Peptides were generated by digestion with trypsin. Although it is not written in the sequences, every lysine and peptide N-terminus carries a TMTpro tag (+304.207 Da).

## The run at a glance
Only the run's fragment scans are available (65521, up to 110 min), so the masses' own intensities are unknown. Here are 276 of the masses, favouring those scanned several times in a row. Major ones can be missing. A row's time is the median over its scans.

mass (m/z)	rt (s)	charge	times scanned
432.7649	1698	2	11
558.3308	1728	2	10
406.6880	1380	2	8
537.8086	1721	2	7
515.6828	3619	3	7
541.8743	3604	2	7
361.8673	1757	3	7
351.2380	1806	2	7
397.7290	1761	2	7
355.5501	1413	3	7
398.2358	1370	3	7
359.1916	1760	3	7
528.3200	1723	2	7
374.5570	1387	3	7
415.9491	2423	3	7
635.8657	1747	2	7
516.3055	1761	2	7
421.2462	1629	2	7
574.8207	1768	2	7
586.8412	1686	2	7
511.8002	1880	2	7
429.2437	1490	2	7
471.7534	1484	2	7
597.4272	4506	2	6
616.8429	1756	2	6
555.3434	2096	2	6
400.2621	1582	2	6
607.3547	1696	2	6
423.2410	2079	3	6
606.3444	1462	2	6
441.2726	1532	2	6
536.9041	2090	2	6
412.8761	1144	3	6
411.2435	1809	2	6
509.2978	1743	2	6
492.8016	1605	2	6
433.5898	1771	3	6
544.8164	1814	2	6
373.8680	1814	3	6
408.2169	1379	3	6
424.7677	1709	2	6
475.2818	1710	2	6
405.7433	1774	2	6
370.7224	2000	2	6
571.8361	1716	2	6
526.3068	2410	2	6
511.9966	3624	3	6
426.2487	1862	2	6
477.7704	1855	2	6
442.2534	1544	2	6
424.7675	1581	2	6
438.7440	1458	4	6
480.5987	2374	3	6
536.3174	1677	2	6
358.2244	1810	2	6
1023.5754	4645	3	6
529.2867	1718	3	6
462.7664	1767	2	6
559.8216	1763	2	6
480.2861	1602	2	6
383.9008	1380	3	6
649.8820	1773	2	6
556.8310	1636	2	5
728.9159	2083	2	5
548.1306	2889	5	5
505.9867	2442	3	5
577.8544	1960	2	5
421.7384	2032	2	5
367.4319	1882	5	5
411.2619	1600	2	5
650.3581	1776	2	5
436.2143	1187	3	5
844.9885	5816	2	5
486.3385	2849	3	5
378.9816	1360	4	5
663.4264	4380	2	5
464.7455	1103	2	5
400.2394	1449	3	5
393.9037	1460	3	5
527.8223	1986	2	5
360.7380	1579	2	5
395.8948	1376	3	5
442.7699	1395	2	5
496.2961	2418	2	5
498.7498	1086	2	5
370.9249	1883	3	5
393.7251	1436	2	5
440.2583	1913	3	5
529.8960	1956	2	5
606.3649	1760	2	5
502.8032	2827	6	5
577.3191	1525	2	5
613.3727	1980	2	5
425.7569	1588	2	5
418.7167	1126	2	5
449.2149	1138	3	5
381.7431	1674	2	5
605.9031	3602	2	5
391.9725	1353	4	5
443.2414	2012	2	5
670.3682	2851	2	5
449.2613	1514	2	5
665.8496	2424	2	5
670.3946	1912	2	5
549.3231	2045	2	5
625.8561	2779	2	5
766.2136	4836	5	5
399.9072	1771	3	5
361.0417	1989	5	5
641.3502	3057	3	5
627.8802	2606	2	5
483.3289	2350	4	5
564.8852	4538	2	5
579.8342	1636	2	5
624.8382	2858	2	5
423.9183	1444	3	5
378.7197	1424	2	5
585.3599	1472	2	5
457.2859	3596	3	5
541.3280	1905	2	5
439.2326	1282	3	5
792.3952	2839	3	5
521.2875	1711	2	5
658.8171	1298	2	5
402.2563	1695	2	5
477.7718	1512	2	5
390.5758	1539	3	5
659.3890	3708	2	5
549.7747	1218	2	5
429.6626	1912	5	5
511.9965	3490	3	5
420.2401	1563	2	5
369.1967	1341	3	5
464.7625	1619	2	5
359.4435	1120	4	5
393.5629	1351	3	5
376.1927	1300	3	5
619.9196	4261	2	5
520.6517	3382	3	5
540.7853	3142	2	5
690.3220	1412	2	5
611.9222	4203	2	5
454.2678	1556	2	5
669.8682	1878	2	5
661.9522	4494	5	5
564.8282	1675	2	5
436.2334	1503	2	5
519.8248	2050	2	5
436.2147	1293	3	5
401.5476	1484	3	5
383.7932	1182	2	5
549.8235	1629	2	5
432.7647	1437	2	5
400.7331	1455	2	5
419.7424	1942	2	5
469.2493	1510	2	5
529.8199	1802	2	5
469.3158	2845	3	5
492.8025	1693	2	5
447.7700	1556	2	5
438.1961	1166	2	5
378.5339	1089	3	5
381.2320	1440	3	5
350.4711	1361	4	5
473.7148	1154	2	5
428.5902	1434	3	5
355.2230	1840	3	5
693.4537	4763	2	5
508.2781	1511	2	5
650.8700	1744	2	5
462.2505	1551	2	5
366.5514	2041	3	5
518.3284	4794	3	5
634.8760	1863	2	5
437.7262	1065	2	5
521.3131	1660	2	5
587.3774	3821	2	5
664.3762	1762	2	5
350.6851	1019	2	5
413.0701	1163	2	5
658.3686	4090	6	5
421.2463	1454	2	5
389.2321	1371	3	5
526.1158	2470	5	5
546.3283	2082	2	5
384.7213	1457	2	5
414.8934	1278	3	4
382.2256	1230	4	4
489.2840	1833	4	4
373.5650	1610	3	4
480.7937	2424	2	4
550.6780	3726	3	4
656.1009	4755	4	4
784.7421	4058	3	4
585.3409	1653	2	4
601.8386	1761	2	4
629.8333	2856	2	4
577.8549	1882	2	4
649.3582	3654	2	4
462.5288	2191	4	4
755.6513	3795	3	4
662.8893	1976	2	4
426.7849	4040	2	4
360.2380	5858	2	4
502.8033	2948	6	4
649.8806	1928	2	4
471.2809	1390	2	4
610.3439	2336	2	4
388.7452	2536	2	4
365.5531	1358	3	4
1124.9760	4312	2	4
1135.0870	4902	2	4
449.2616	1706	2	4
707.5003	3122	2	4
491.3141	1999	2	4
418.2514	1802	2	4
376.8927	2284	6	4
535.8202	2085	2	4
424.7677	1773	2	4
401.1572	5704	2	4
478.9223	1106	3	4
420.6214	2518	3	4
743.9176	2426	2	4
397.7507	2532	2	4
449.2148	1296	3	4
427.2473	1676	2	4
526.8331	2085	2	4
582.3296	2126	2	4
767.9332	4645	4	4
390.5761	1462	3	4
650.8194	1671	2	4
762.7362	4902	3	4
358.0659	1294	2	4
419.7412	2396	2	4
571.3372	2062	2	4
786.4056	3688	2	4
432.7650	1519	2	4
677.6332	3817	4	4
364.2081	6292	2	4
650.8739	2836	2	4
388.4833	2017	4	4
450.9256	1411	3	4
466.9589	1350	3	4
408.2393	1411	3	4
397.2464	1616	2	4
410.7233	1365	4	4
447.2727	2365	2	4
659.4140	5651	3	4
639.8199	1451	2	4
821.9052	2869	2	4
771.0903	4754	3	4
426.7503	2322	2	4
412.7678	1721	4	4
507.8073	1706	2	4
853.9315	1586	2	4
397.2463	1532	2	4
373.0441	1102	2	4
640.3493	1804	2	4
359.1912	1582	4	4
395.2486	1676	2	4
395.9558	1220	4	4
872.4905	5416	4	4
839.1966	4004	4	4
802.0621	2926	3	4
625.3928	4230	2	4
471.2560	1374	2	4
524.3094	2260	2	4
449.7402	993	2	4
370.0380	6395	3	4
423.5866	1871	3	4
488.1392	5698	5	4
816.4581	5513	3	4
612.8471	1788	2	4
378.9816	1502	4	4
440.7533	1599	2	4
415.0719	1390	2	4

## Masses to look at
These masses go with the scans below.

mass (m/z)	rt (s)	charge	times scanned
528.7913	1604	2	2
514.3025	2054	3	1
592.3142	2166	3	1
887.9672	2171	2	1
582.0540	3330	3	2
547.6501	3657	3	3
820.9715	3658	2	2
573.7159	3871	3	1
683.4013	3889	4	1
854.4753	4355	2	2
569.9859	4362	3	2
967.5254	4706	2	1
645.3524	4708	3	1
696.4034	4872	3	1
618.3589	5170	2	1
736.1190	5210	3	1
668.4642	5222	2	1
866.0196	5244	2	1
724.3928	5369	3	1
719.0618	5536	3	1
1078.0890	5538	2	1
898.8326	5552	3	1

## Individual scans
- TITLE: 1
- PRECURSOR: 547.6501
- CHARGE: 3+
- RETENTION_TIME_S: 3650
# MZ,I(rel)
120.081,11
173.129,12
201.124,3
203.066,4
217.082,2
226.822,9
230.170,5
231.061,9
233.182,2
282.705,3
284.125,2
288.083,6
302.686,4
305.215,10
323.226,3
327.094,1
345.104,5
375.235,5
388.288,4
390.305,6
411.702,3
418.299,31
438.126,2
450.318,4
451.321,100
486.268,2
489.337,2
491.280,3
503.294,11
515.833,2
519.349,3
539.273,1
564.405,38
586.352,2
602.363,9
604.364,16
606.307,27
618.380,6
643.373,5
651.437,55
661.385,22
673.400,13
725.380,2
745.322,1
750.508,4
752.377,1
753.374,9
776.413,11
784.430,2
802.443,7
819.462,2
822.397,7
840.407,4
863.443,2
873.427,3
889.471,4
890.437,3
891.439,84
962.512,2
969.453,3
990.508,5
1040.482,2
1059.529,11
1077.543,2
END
Proposed peptides:
1. LEGGN[Deamidated]DVSLK (confidence 0.99)
Annotation: y1 (451.321), b6 (891.439), y3 (651.437), y2 (564.405), b1 (418.299), b4 (661.385), b3 (604.364), SL-CO internal (173.129), b5 (776.413), b8-H2O (1059.529), cleaved tag (305.215), N[Deamidated]D internal (231.061), GN[Deamidated]D internal (288.083), a1 (390.305), GGN[Deamidated]D internal (345.104), b7 (990.508), b4-H2O (643.373), N[Deamidated]D-CO internal (203.066), y4 (750.508), y2(2+) (282.705), b6-H2O (873.427), a2 (519.349), SL internal (201.124), b8 (1077.543), a7 (962.512), a6 (863.443), b3-H2O (586.352)

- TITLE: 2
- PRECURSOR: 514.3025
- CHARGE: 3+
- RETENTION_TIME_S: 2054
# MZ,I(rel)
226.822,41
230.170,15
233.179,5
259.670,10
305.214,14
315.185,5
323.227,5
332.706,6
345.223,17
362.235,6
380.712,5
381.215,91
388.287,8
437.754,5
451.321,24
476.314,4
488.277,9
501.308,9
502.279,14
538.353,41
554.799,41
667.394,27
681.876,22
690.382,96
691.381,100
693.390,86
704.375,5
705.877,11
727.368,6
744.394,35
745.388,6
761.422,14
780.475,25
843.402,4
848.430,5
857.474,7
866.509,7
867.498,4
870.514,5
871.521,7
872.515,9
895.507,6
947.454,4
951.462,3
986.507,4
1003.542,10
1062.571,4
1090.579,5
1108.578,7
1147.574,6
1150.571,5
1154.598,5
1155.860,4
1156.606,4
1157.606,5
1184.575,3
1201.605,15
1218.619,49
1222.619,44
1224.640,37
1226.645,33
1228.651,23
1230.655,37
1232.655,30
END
Proposed peptides:
1. GRQDIESK (confidence 0.99)
Annotation: b4(2+) (381.215), y2 (538.353), b4-NH3 (744.394), y3 (667.394), y4 (780.475), y1 (451.321), b4 (761.422), cleaved tag (305.214), b6(2+) (502.279), b6 (1003.542), b2(2+) (259.670), b2-NH3 (501.308), b5-NH3 (857.474), y5 (895.507), b1 (362.235), b7 (1090.579), b3-NH3(2+) (315.185), b5(2+) (437.754), b6-NH3 (986.507)

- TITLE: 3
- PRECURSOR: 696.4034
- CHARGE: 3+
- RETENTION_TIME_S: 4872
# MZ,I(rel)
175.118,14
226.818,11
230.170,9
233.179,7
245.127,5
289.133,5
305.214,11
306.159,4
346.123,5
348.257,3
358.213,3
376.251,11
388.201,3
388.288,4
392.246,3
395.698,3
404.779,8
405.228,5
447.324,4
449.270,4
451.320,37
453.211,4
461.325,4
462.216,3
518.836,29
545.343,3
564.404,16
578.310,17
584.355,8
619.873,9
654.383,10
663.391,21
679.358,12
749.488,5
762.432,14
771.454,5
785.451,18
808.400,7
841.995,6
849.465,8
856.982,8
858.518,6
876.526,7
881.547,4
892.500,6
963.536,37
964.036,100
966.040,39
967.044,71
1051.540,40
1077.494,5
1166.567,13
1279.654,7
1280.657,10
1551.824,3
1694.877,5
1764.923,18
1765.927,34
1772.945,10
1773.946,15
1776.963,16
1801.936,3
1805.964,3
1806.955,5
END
Proposed peptides:
1. AKIDMASPFIVMR (confidence 0.99)
Annotation: y9 (1051.540), b4(2+) (518.836), b7(2+) (663.391), b9(2+) (785.451), y6 (762.432), y1 (175.118), y10 (1166.567), cleaved tag (305.214), b1 (376.251), b7-H2O(2+) (654.383), y11 isotope (1280.657), b6(2+) (619.873), y7 (849.465), b5(2+) (584.355), b2(2+) (404.779), y11 (1279.654), b10(2+) (841.995), y3 (405.228), y2-NH3 (289.133), b3(2+) (461.325), y2 (306.159), PFI internal (358.213), a1 (348.257), y3-NH3 (388.201)

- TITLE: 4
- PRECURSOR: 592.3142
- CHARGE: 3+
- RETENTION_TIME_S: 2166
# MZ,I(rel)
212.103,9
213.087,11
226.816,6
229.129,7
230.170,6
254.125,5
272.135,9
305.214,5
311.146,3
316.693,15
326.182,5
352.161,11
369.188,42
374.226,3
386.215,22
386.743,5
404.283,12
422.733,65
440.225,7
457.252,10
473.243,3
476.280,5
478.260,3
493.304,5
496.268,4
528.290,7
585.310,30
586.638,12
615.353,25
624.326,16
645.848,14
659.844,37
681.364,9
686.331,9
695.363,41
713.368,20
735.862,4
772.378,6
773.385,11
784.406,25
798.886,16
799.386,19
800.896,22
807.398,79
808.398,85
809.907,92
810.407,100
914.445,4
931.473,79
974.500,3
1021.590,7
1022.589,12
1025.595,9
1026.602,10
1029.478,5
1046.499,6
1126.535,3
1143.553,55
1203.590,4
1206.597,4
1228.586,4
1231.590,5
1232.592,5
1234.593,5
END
Proposed peptides:
1. GGGRPDFAQGAAPNR (confidence 0.99)
Annotation: y9 (931.473), b6(2+) (422.733), y11 (1143.553), y3-NH3 (369.188), b12(2+) (695.363), b11(2+) (659.844), y6 (585.310), b4-NH3 (615.353), y8 (784.406), y3 (386.215), y7 (713.368), b10(2+) (624.326), b4(2+) (316.693), precursor-NH3(3+) (586.638), PD internal (213.087), y4 (457.252), y2-NH3 (272.135), PN internal (212.103), y4-NH3 (440.225), y4(2+) (229.129), y5 (528.290), y10 (1046.499), b3 (476.280), y10-NH3 (1029.478), cleaved tag (305.214), b7(2+) (496.268), y9-NH3 (914.445), y11-NH3 (1126.535), b7-NH3 (974.500)

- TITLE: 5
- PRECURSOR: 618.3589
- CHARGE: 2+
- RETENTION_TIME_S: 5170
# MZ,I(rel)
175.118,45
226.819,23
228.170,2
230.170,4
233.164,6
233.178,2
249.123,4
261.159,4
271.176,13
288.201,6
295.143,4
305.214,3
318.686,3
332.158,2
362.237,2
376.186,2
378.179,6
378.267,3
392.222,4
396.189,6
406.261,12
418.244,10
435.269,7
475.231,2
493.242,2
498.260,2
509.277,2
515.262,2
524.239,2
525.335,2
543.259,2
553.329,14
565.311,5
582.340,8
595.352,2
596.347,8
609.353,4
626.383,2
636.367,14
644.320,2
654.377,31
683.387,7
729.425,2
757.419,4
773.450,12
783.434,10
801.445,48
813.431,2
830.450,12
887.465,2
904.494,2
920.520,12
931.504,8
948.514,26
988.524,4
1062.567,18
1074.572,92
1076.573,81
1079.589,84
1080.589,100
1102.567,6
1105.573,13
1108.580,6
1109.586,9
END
Proposed peptides:
1. TFTFFLR (confidence 0.99)
Annotation: b4 (801.445), y1 (175.118), b3 (654.377), b5 (948.514), b3-H2O (636.367), b2 (553.329), y2-NH3 (271.176), a4 (773.450), y6 (830.450), a5 (920.520), b1 (406.261), y3-NH3 (418.244), b4-H2O (783.434), y4 (582.340), y3 (435.269), y5 (683.387), FTF internal (396.189), FTF-H2O internal (378.179), y2 (288.201), y4-NH3 (565.311), precursor-H2O(2+) (609.353), cleaved tag (305.214), a1 (378.267), a3 (626.383), a2 (525.335), y6-NH3 (813.431), TFFL internal (509.277), FTFF internal (543.259)

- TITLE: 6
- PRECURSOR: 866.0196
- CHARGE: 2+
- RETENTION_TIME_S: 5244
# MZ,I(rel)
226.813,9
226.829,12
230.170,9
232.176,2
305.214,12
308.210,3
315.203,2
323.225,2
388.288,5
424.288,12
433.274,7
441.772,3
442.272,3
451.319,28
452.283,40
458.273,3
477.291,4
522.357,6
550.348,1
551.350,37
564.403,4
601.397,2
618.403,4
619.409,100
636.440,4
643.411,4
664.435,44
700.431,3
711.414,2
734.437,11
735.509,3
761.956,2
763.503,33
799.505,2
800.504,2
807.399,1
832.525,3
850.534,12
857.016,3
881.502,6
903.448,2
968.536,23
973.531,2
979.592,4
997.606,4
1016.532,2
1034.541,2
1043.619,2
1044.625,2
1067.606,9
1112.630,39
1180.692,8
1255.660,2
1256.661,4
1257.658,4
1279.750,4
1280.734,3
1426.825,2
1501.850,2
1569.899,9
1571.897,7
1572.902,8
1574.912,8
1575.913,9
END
Proposed peptides:
1. FVLVSFDPAK (confidence 0.99)
Annotation: y3 (619.409), b3 (664.435), b1 (452.283), b7 (1112.630), b2 (551.350), b4 (763.503), y1 (451.319), y6 (968.536), b5 (850.534), cleaved tag (305.214), a1 (424.288), y4 (734.437), y7 (1067.606), y8 (1180.692), y5 (881.502), y2 (522.357), a3 (636.440), b6-H2O (979.592), y9 (1279.750), b6 (997.606), a4 (735.509), b5-H2O (832.525), precursor-H2O(2+) (857.016), y3-H2O (601.397)

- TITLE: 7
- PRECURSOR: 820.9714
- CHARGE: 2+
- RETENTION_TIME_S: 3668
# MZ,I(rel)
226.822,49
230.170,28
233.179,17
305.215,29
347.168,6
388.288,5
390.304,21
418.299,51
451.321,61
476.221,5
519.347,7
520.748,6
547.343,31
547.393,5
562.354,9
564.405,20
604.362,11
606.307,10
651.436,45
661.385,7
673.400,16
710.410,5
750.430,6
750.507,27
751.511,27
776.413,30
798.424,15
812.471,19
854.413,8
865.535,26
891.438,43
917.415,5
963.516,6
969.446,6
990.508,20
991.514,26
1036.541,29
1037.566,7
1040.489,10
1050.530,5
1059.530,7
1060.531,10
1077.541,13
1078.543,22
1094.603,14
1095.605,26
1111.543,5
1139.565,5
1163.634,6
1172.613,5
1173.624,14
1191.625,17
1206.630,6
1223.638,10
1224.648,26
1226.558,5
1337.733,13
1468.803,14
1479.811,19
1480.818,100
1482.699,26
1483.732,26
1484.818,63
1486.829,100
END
Same neutral mass as scan 1, in a different charge state and at about the same time. Shared peaks include scan 1's b5, b6, b7, b8, y1, y2, y3 and y4.
Proposed peptides:
1. LEGGN[Deamidated]DVSLK (confidence 0.99)
Annotation: y1 (451.321), b1 (418.299), y3 (651.436), b6 (891.438), b2 (547.343), b5 (776.413), cleaved tag (305.215), y4 (750.507), y5 (865.535), a1 (390.304), y2 (564.405), b7 (990.508), y8 (1094.603), b8 (1077.541), b3 (604.362), y9 (1223.638), b4 (661.385), b8-H2O (1059.530), a2 (519.347), y9-NH3 (1206.630), b9-H2O (1172.613)

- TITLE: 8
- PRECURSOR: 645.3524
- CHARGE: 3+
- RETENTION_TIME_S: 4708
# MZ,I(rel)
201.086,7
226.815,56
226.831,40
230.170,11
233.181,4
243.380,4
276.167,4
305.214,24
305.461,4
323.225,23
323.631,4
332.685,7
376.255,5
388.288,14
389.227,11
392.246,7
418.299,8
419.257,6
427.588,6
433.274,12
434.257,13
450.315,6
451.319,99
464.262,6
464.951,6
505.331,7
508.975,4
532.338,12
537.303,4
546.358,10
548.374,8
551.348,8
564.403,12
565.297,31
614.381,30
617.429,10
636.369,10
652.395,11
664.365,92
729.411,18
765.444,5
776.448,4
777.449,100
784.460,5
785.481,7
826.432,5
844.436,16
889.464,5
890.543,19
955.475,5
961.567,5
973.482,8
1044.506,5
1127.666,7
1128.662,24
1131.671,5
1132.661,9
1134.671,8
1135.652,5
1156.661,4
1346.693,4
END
Proposed peptides:
1. EMVLLAEDDYK (confidence 0.99)
Annotation: b4 (777.449), y1 (451.319), b3 (664.365), b2 (565.297), y2 (614.381), cleaved tag (305.214), b5 (890.543), y3 (729.411), y4 (844.436), b1 (434.257), a3 (636.369), y5 (973.482), AE internal (201.086), y6 (1044.506), b6 (961.567), y5-H2O (955.475), y4-H2O (826.432), a2 (537.303)

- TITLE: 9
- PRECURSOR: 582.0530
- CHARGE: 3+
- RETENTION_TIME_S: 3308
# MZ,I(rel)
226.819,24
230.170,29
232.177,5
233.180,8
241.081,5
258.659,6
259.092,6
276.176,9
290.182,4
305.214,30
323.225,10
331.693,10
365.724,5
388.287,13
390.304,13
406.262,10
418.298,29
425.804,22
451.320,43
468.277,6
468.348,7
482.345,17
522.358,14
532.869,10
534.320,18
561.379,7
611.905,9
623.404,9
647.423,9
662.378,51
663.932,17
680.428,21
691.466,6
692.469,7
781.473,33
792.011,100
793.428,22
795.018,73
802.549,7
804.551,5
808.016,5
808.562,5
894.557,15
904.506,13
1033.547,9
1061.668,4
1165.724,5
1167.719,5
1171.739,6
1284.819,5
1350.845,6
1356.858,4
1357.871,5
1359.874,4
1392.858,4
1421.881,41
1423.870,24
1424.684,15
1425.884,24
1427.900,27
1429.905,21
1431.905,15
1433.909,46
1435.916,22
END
Proposed peptides:
1. IKITGTAK (confidence 0.99)
Annotation: y1 (451.320), y5 (781.473), cleaved tag (305.214), b1 (418.298), b2(2+) (425.804), y4 (680.428), y7(2+) (663.932), b3(2+) (482.345), y6 (894.557), y2 (522.358), a1 (390.304), b4(2+) (532.869), b7(2+) (647.423), b6(2+) (611.905), y3 (623.404), b5(2+) (561.379)

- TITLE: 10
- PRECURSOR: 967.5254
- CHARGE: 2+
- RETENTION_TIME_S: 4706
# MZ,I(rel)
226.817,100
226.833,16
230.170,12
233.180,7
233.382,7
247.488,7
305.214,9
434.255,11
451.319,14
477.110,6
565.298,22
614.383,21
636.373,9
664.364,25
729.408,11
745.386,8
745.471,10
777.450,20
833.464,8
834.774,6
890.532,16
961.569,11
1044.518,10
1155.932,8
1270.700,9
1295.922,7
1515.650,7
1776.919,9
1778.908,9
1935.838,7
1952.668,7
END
Same neutral mass as scan 8, in a different charge state and at about the same time. Shared peaks include that scan's b3, b4, b5, b6, y1, y2, y3 and y6.
Proposed peptides:
1. EMVLLAEDDYK (confidence 0.99)
Annotation: b3 (664.364), b2 (565.298), y2 (614.383), b4 (777.450), b5 (890.532), y1 (451.319), b6 (961.569), y3 (729.408), b1 (434.255), y6 (1044.518), a3 (636.373), cleaved tag (305.214)

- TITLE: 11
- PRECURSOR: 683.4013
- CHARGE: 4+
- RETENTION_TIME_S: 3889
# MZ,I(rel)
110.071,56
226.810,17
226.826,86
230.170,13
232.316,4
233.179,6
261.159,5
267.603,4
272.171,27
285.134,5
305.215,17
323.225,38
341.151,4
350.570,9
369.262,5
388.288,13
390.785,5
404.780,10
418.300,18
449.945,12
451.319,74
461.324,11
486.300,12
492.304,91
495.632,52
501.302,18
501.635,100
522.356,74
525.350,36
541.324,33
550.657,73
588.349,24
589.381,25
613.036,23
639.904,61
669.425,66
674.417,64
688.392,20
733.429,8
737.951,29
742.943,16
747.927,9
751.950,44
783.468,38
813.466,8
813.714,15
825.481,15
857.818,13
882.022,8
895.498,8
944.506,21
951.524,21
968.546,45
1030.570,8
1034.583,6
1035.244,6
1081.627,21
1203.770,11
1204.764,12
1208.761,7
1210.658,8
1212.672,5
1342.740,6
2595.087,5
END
Proposed peptides:
1. KALQAGTSHFLGQNFAK (confidence 0.99)
Annotation: b9(3+) (501.635), y1 (451.319), y2 (522.356), b10(3+) (550.657), y3 (669.425), b8-H2O(2+) (674.417), b7(2+) (639.904), immonium H (110.071), y6 (968.546), b9(2+) (751.950), y4 (783.468), b4(2+) (525.350), y7(2+) (541.324), b6(2+) (589.381), b11(3+) (588.349), y6-NH3 (951.524), y7 (1081.627), cleaved tag (305.215), b9-H2O(2+) (742.943), b10(2+) (825.481), b3(2+) (461.324), b2(2+) (404.780), b11(2+) (882.022), b1(2+) (369.262), HF internal (285.134), FL internal (261.159)

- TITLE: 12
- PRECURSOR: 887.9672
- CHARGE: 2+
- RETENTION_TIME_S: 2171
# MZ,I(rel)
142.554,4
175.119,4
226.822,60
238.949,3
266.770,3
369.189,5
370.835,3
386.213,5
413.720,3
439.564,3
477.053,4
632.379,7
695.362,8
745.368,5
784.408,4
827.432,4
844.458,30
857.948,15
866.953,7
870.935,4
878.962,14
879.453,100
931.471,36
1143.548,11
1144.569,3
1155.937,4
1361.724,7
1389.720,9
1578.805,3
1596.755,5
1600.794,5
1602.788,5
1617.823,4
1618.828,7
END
Same neutral mass as scan 4, at another charge and at about the same time. Shared peaks include scan 4's b12(2+), y3, y8, y9 and y11.
Proposed peptides:
1. GGGRPDFAQGAAPNR (confidence 0.90)
Annotation: precursor-NH3(2+) (879.453), y9 (931.471), b6 (844.458), precursor-H2O(2+) (878.962), y11 (1143.548), b12 (1389.720), b12(2+) (695.362), a12 (1361.724), b4 (632.379), y3-NH3 (369.189), y3 (386.213), b14 (1600.794), y1 (175.119), y8 (784.408), b6-NH3 (827.432)

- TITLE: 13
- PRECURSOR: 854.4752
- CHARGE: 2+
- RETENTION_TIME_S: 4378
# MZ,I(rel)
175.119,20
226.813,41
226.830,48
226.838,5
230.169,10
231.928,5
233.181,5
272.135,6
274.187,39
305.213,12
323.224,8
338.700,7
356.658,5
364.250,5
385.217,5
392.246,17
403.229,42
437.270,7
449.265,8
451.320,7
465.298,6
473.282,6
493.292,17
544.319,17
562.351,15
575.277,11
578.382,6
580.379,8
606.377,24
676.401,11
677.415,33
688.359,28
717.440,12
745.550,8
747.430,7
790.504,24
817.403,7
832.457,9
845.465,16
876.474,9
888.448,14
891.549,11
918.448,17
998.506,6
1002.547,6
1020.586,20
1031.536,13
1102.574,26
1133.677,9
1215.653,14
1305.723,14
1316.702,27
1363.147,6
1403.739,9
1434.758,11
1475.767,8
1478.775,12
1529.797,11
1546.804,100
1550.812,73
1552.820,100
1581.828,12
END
Proposed peptides:
1. STIALTELGDEVR (confidence 0.99)
Annotation: y3 (403.229), y2 (274.187), b4 (677.415), y6 (688.359), y12 (1316.702), y10 (1102.574), b3 (606.377), b5 (790.504), b7 (1020.586), y1 (175.119), b1 (392.246), y8 (918.448), b2 (493.292), precursor-H2O(2+) (845.465), b10 (1305.723), y11 (1215.653), y9 (1031.536), cleaved tag (305.213), y5 (575.277), b11 (1434.758), b6 (891.549), b8 (1133.677), y7 (817.403), a2 (465.298), a3 (578.382), a1 (364.250), y3-H2O (385.217)

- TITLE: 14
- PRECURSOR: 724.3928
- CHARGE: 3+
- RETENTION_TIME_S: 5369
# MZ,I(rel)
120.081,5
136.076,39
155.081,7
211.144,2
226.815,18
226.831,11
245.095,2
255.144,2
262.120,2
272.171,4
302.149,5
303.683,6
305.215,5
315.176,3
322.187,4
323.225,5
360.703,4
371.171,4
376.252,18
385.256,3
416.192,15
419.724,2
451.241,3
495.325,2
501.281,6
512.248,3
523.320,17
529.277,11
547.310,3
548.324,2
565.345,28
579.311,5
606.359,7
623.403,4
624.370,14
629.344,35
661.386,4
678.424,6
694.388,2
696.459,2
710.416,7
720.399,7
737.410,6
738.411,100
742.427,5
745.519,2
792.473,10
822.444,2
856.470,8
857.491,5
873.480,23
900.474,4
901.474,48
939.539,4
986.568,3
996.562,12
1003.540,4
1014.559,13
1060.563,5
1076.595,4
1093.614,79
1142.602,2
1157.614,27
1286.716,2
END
Proposed peptides:
1. AFTNYLPGFNIPM[Oxidation]LPR (confidence 0.99)
Annotation: b4 (738.411), y10-CH4SO (1093.614), b5 (901.474), immonium Y (136.076), y5 (629.344), y5-CH4SO (565.345), y10 (1157.614), a5 (873.480), b1 (376.252), b2 (523.320), PGFN internal (416.192), b3 (624.370), b6 (1014.559), y9-CH4SO (996.562), PGFNI internal (529.277), y7-CH4SO (792.473), y7 (856.470), b3-H2O (606.359), PG internal (155.081), b4-H2O (720.399), a4 (710.416), y10(2+) (579.311), immonium F (120.081), y9 (1060.563), cleaved tag (305.215), PGF internal (302.149), y6 (742.427), y8 (1003.540), y8-CH4SO (939.539), y2 (272.171), a6 (986.568), y3 (385.256), y10-CH4SO(2+) (547.310), y5(2+) (315.176), y2-NH3 (255.144), a2 (495.325), LP internal (211.144), FN internal (262.120), PM[Oxidation] internal (245.095)

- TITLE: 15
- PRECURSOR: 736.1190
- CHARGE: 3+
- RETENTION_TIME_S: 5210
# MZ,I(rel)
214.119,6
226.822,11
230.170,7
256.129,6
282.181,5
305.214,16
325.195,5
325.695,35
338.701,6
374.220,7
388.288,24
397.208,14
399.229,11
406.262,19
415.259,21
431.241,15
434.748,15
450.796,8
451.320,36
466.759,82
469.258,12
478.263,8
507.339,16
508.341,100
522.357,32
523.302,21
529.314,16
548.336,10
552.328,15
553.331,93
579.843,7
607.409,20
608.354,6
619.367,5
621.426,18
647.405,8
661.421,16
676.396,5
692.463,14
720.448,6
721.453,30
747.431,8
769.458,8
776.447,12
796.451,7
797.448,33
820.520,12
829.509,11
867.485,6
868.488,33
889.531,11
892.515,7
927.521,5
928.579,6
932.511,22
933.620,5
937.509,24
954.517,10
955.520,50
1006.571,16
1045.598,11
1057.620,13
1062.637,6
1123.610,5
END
Proposed peptides:
1. SNLGANAILGVSLAVAK (confidence 0.99)
Annotation: y1 (451.320), y2 (522.357), y12-H2O(2+) (721.453), b7 (932.511), y3 (621.426), cleaved tag (305.214), y4 (692.463), b8 (1045.598), b5 (747.431), b4 (676.396)
Another precursor seems to contribute: TFPFASPALDKVEIVNVGK (4+, m/z 736.94): y2 (508.341), b2 (553.331), y3 (607.409), b4 (797.448), y5 (820.520), b5 (868.488), b6 (955.520), b8 (1123.610)

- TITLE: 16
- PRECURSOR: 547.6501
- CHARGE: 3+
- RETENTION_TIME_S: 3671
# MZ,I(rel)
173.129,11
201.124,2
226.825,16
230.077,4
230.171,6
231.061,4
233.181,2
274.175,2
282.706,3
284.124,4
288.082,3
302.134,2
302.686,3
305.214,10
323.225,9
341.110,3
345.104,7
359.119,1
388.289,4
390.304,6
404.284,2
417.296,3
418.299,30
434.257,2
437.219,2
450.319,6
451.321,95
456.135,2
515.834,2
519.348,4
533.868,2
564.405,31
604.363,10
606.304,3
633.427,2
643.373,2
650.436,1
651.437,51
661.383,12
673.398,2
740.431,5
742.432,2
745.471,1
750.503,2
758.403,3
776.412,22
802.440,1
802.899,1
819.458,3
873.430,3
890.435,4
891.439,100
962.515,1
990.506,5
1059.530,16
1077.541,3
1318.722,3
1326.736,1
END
The same precursor as scan 1 and at about the same time. Shared peaks include scan 1's b6, b7, b8, y1, y2, y2(2+), y3 and y4.
Proposed peptides:
1. LEGGN[Deamidated]DVSLK (confidence 0.99)
Annotation: b6 (891.439), y1 (451.321), y3 (651.437), y2 (564.405), b1 (418.299), b5 (776.412), b8-H2O (1059.530), b4 (661.383), SL-CO internal (173.129), cleaved tag (305.214), b3 (604.363), GGN[Deamidated]D internal (345.104), a1 (390.304), b7 (990.506), GGN[Deamidated] internal (230.077), N[Deamidated]D internal (231.061), DVS-H2O internal (284.124), a2 (519.348), GN[Deamidated]D internal (288.082), y2(2+) (282.706), b6-H2O (873.430), b8 (1077.541), b5-H2O (758.403), y3-H2O (633.427), y4 (750.503), b4-H2O (643.373), SL internal (201.124), DVS internal (302.134), EGGN[Deamidated] internal (359.119), a7 (962.515)

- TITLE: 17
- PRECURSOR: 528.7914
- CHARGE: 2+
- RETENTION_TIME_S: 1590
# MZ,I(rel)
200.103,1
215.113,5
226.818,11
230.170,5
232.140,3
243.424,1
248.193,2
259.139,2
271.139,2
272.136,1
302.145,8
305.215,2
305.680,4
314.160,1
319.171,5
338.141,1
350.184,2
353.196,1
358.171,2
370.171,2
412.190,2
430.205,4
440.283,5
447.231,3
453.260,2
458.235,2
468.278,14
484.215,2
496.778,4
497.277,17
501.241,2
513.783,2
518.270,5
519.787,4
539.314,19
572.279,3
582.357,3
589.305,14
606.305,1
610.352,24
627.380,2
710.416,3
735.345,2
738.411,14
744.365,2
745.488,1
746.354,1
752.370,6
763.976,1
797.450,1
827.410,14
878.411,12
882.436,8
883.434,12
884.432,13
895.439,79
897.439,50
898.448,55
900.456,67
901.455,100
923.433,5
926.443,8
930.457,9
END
Proposed peptides:
1. YAAQSGR (confidence 0.99)
Annotation: b3 (610.352), b2 (539.314), y6 (589.305), b1 (468.278), b4 (738.411), y3-NH3 (302.145), y5 (518.270), y2-NH3 (215.113), y3 (319.171), a1 (440.283), precursor-H2O(2+) (519.787), y4-NH3 (430.205), y2 (232.140), y4 (447.231), a4 (710.416), y6-NH3 (572.279), a3 (582.357), cleaved tag (305.215), y5-NH3 (501.241), AAQS internal (358.171), AAQ internal (271.139)

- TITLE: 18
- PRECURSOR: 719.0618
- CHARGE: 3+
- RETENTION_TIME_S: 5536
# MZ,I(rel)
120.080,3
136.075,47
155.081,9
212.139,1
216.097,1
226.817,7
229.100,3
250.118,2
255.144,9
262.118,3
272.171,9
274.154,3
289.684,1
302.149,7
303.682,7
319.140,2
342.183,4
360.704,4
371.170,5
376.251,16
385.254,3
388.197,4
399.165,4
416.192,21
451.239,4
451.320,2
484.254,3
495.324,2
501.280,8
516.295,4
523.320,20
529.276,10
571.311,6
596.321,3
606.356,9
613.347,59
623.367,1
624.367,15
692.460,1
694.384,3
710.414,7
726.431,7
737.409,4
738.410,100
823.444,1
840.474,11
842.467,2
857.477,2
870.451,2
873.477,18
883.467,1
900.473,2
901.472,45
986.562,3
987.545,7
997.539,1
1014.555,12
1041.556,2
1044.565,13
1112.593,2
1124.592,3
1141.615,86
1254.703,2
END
Compared with scan 14, this peptide measures about 15.99 Da lighter. Recurring here: that scan's b1, b2, b3, b4, b5, b6, y2 and y3. Shifted by that mass: that scan's y5 to 613.347, y6 to 726.431, y7 to 840.474, y8 to 987.545, y9 to 1044.565.
Proposed peptides:
1. AFTNYLPGFNIPMLPR (confidence 0.99)
Annotation: b4 (738.410), y10 (1141.615), y5 (613.347), immonium Y (136.075), b5 (901.472), PGFN internal (416.192), b2 (523.320), a5 (873.477), b1 (376.251), b3 (624.367), y9 (1044.565), b6 (1014.555), y7 (840.474), PGFNI internal (529.276), y2 (272.171), y2-NH3 (255.144), PG internal (155.081), b3-H2O (606.356), y6 (726.431), a4 (710.414), y8 (987.545), PGF internal (302.149), y10(2+) (571.311), IPM internal (342.183), y4 (516.295), y5-NH3 (596.321), y3 (385.254), FN internal (262.118), y10-NH3 (1124.592), PM internal (229.100), immonium F (120.080), a6 (986.562), GFN internal (319.140), a2 (495.324), y11 (1254.703), y7-NH3 (823.444), TN internal (216.097), b5-H2O (883.467)

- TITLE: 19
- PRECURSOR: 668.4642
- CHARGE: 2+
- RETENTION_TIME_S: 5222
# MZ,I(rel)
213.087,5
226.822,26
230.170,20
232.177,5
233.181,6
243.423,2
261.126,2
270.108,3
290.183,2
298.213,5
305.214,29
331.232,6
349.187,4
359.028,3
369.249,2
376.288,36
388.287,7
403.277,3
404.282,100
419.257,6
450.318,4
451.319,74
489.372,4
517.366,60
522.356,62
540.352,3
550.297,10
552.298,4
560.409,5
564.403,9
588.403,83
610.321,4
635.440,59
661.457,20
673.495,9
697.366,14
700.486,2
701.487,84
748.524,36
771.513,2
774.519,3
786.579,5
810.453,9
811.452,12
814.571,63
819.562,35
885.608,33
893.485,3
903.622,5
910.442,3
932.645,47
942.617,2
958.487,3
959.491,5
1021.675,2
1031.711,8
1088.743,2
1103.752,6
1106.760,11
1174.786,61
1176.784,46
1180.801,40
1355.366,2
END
Proposed peptides:
1. VLALLAK (confidence 0.99)
Annotation: b1 (404.282), b4 (701.487), b3 (588.403), y1 (451.319), b5 (814.571), y2 (522.356), b2 (517.366), y3 (635.440), y6 (932.645), y4 (748.524), a1 (376.288), y5 (819.562), b6 (885.608), cleaved tag (305.214), a4 (673.495), a3 (560.409), LAL internal (298.213), a5 (786.579), a2 (489.372), ALLA internal (369.249)

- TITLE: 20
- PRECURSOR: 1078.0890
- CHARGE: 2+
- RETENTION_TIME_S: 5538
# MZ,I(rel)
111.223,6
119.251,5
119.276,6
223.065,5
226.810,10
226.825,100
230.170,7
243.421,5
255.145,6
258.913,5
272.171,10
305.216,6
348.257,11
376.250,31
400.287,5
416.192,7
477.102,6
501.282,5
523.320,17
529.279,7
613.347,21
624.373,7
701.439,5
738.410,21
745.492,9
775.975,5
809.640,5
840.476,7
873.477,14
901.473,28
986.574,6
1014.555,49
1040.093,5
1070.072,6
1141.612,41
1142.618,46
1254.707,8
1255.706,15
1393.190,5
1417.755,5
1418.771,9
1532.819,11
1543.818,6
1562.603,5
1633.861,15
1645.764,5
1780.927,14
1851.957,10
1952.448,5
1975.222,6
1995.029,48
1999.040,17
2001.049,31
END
Same neutral mass as scan 18, at another charge and at about the same time. The peaks in common include scan 18's b4, b5, b6, y2, y5, y7, y10 and y11.
Proposed peptides:
1. AFTNYLPGFNIPMLPR (confidence 0.99)
Annotation: b6 (1014.555), y10 isotope (1142.618), y10 (1141.612), b1 (376.250), b5 (901.473), b4 (738.410), y5 (613.347), b2 (523.320), a5 (873.477), a1 (348.257), y2 (272.171), y11 (1254.707), b3 (624.373), PGFN internal (416.192), y7 (840.476), PGFNI internal (529.279), y2-NH3 (255.145), cleaved tag (305.216), y12 (1417.755)

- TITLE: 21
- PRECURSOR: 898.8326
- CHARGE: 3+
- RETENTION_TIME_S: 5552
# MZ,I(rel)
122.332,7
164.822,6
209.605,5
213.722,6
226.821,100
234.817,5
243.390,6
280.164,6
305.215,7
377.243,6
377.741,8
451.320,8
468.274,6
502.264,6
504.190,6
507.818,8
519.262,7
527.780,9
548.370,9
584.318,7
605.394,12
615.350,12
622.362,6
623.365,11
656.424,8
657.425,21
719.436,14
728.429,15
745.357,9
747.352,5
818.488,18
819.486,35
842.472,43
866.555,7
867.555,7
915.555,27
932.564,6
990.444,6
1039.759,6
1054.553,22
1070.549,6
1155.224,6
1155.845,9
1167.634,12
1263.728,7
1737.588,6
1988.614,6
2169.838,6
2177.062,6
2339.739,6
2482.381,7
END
Proposed peptides:
1. YFLNPDLIYSFTPVNGPK picked at isotope +1 (confidence 0.99)
Annotation: b4 (842.472), y6 (915.555), b6 (1054.553), b3 (728.429), y4 (719.436), b2 (615.350), y3 (605.394), b7 (1167.634), y2 (548.370), y1 (451.320), cleaved tag (305.215), b1 (468.274)

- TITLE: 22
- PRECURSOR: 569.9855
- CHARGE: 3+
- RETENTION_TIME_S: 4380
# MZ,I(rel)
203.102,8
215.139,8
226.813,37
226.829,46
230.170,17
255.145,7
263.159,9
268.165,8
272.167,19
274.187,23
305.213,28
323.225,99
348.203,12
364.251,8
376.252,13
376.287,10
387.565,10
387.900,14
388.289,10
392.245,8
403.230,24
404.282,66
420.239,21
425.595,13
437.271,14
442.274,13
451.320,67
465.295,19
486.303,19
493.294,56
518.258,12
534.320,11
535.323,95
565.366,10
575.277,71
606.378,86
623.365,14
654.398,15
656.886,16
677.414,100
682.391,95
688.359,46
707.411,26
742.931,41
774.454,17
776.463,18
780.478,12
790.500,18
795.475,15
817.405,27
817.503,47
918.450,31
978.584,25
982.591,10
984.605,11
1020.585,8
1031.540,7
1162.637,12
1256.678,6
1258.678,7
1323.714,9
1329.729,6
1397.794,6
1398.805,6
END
Same neutral mass as scan 13, at another charge and at about the same time. Shared peaks include scan 13's b7, y2, y3, y5, y6, y7, y8 and y9.
Proposed peptides:
1. STIALTELGDEVR (confidence 0.99)
Annotation: b4 (677.414), b3 (606.378), y5 (575.277), b2 (493.294), y6 (688.359), y8 (918.450), cleaved tag (305.213), y7 (817.405), y3 (403.230), y2 (274.187), a2 (465.295), b5 (790.500), y4 (518.258), b1 (392.245), b7 (1020.585), a1 (364.251), y9 (1031.540)

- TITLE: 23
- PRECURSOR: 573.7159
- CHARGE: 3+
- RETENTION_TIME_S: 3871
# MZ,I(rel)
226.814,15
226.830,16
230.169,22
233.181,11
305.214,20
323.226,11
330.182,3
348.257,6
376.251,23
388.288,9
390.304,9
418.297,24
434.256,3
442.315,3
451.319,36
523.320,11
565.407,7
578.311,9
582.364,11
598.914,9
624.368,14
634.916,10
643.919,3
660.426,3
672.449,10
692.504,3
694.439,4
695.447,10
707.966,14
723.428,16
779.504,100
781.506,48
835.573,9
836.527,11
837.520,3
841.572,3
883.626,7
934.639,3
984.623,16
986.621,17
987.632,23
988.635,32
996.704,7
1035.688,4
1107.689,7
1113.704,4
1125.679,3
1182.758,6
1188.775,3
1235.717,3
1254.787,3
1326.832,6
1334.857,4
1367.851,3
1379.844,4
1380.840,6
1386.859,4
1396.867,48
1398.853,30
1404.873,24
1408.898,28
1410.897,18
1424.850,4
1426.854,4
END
Proposed peptides:
1. AFTVIKK (confidence 0.99)
Annotation: y1 (451.319), b1 (376.251), cleaved tag (305.214), b4 (723.428), b3 (624.368), b2 (523.320), b5 (836.527), b6(2+) (634.916), y6(2+) (672.449), y5(2+) (598.914), y3 (996.704), y2 (883.626), a1 (348.257), y2(2+) (442.315)

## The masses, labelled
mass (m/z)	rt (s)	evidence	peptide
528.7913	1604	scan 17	YAAQSGR
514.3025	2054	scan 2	GRQDIESK
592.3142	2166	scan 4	GGGRPDFAQGAAPNR
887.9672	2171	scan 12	GGGRPDFAQGAAPNR
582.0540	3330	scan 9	IKITGTAK
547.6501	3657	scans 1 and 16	LEGGN[Deamidated]DVSLK
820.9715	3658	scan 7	LEGGN[Deamidated]DVSLK
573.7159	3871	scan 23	AFTVIKK
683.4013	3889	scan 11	KALQAGTSHFLGQNFAK
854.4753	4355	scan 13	STIALTELGDEVR
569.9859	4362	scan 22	STIALTELGDEVR
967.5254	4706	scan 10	EMVLLAEDDYK
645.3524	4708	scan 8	EMVLLAEDDYK
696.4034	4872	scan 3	AKIDMASPFIVMR
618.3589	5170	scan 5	TFTFFLR
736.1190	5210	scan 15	SNLGANAILGVSLAVAK
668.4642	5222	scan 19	VLALLAK
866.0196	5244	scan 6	FVLVSFDPAK
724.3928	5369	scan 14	AFTNYLPGFNIPM[Oxidation]LPR
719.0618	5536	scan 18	AFTNYLPGFNIPMLPR
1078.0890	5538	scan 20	AFTNYLPGFNIPMLPR
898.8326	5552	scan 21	YFLNPDLIYSFTPVNGPK picked at isotope +1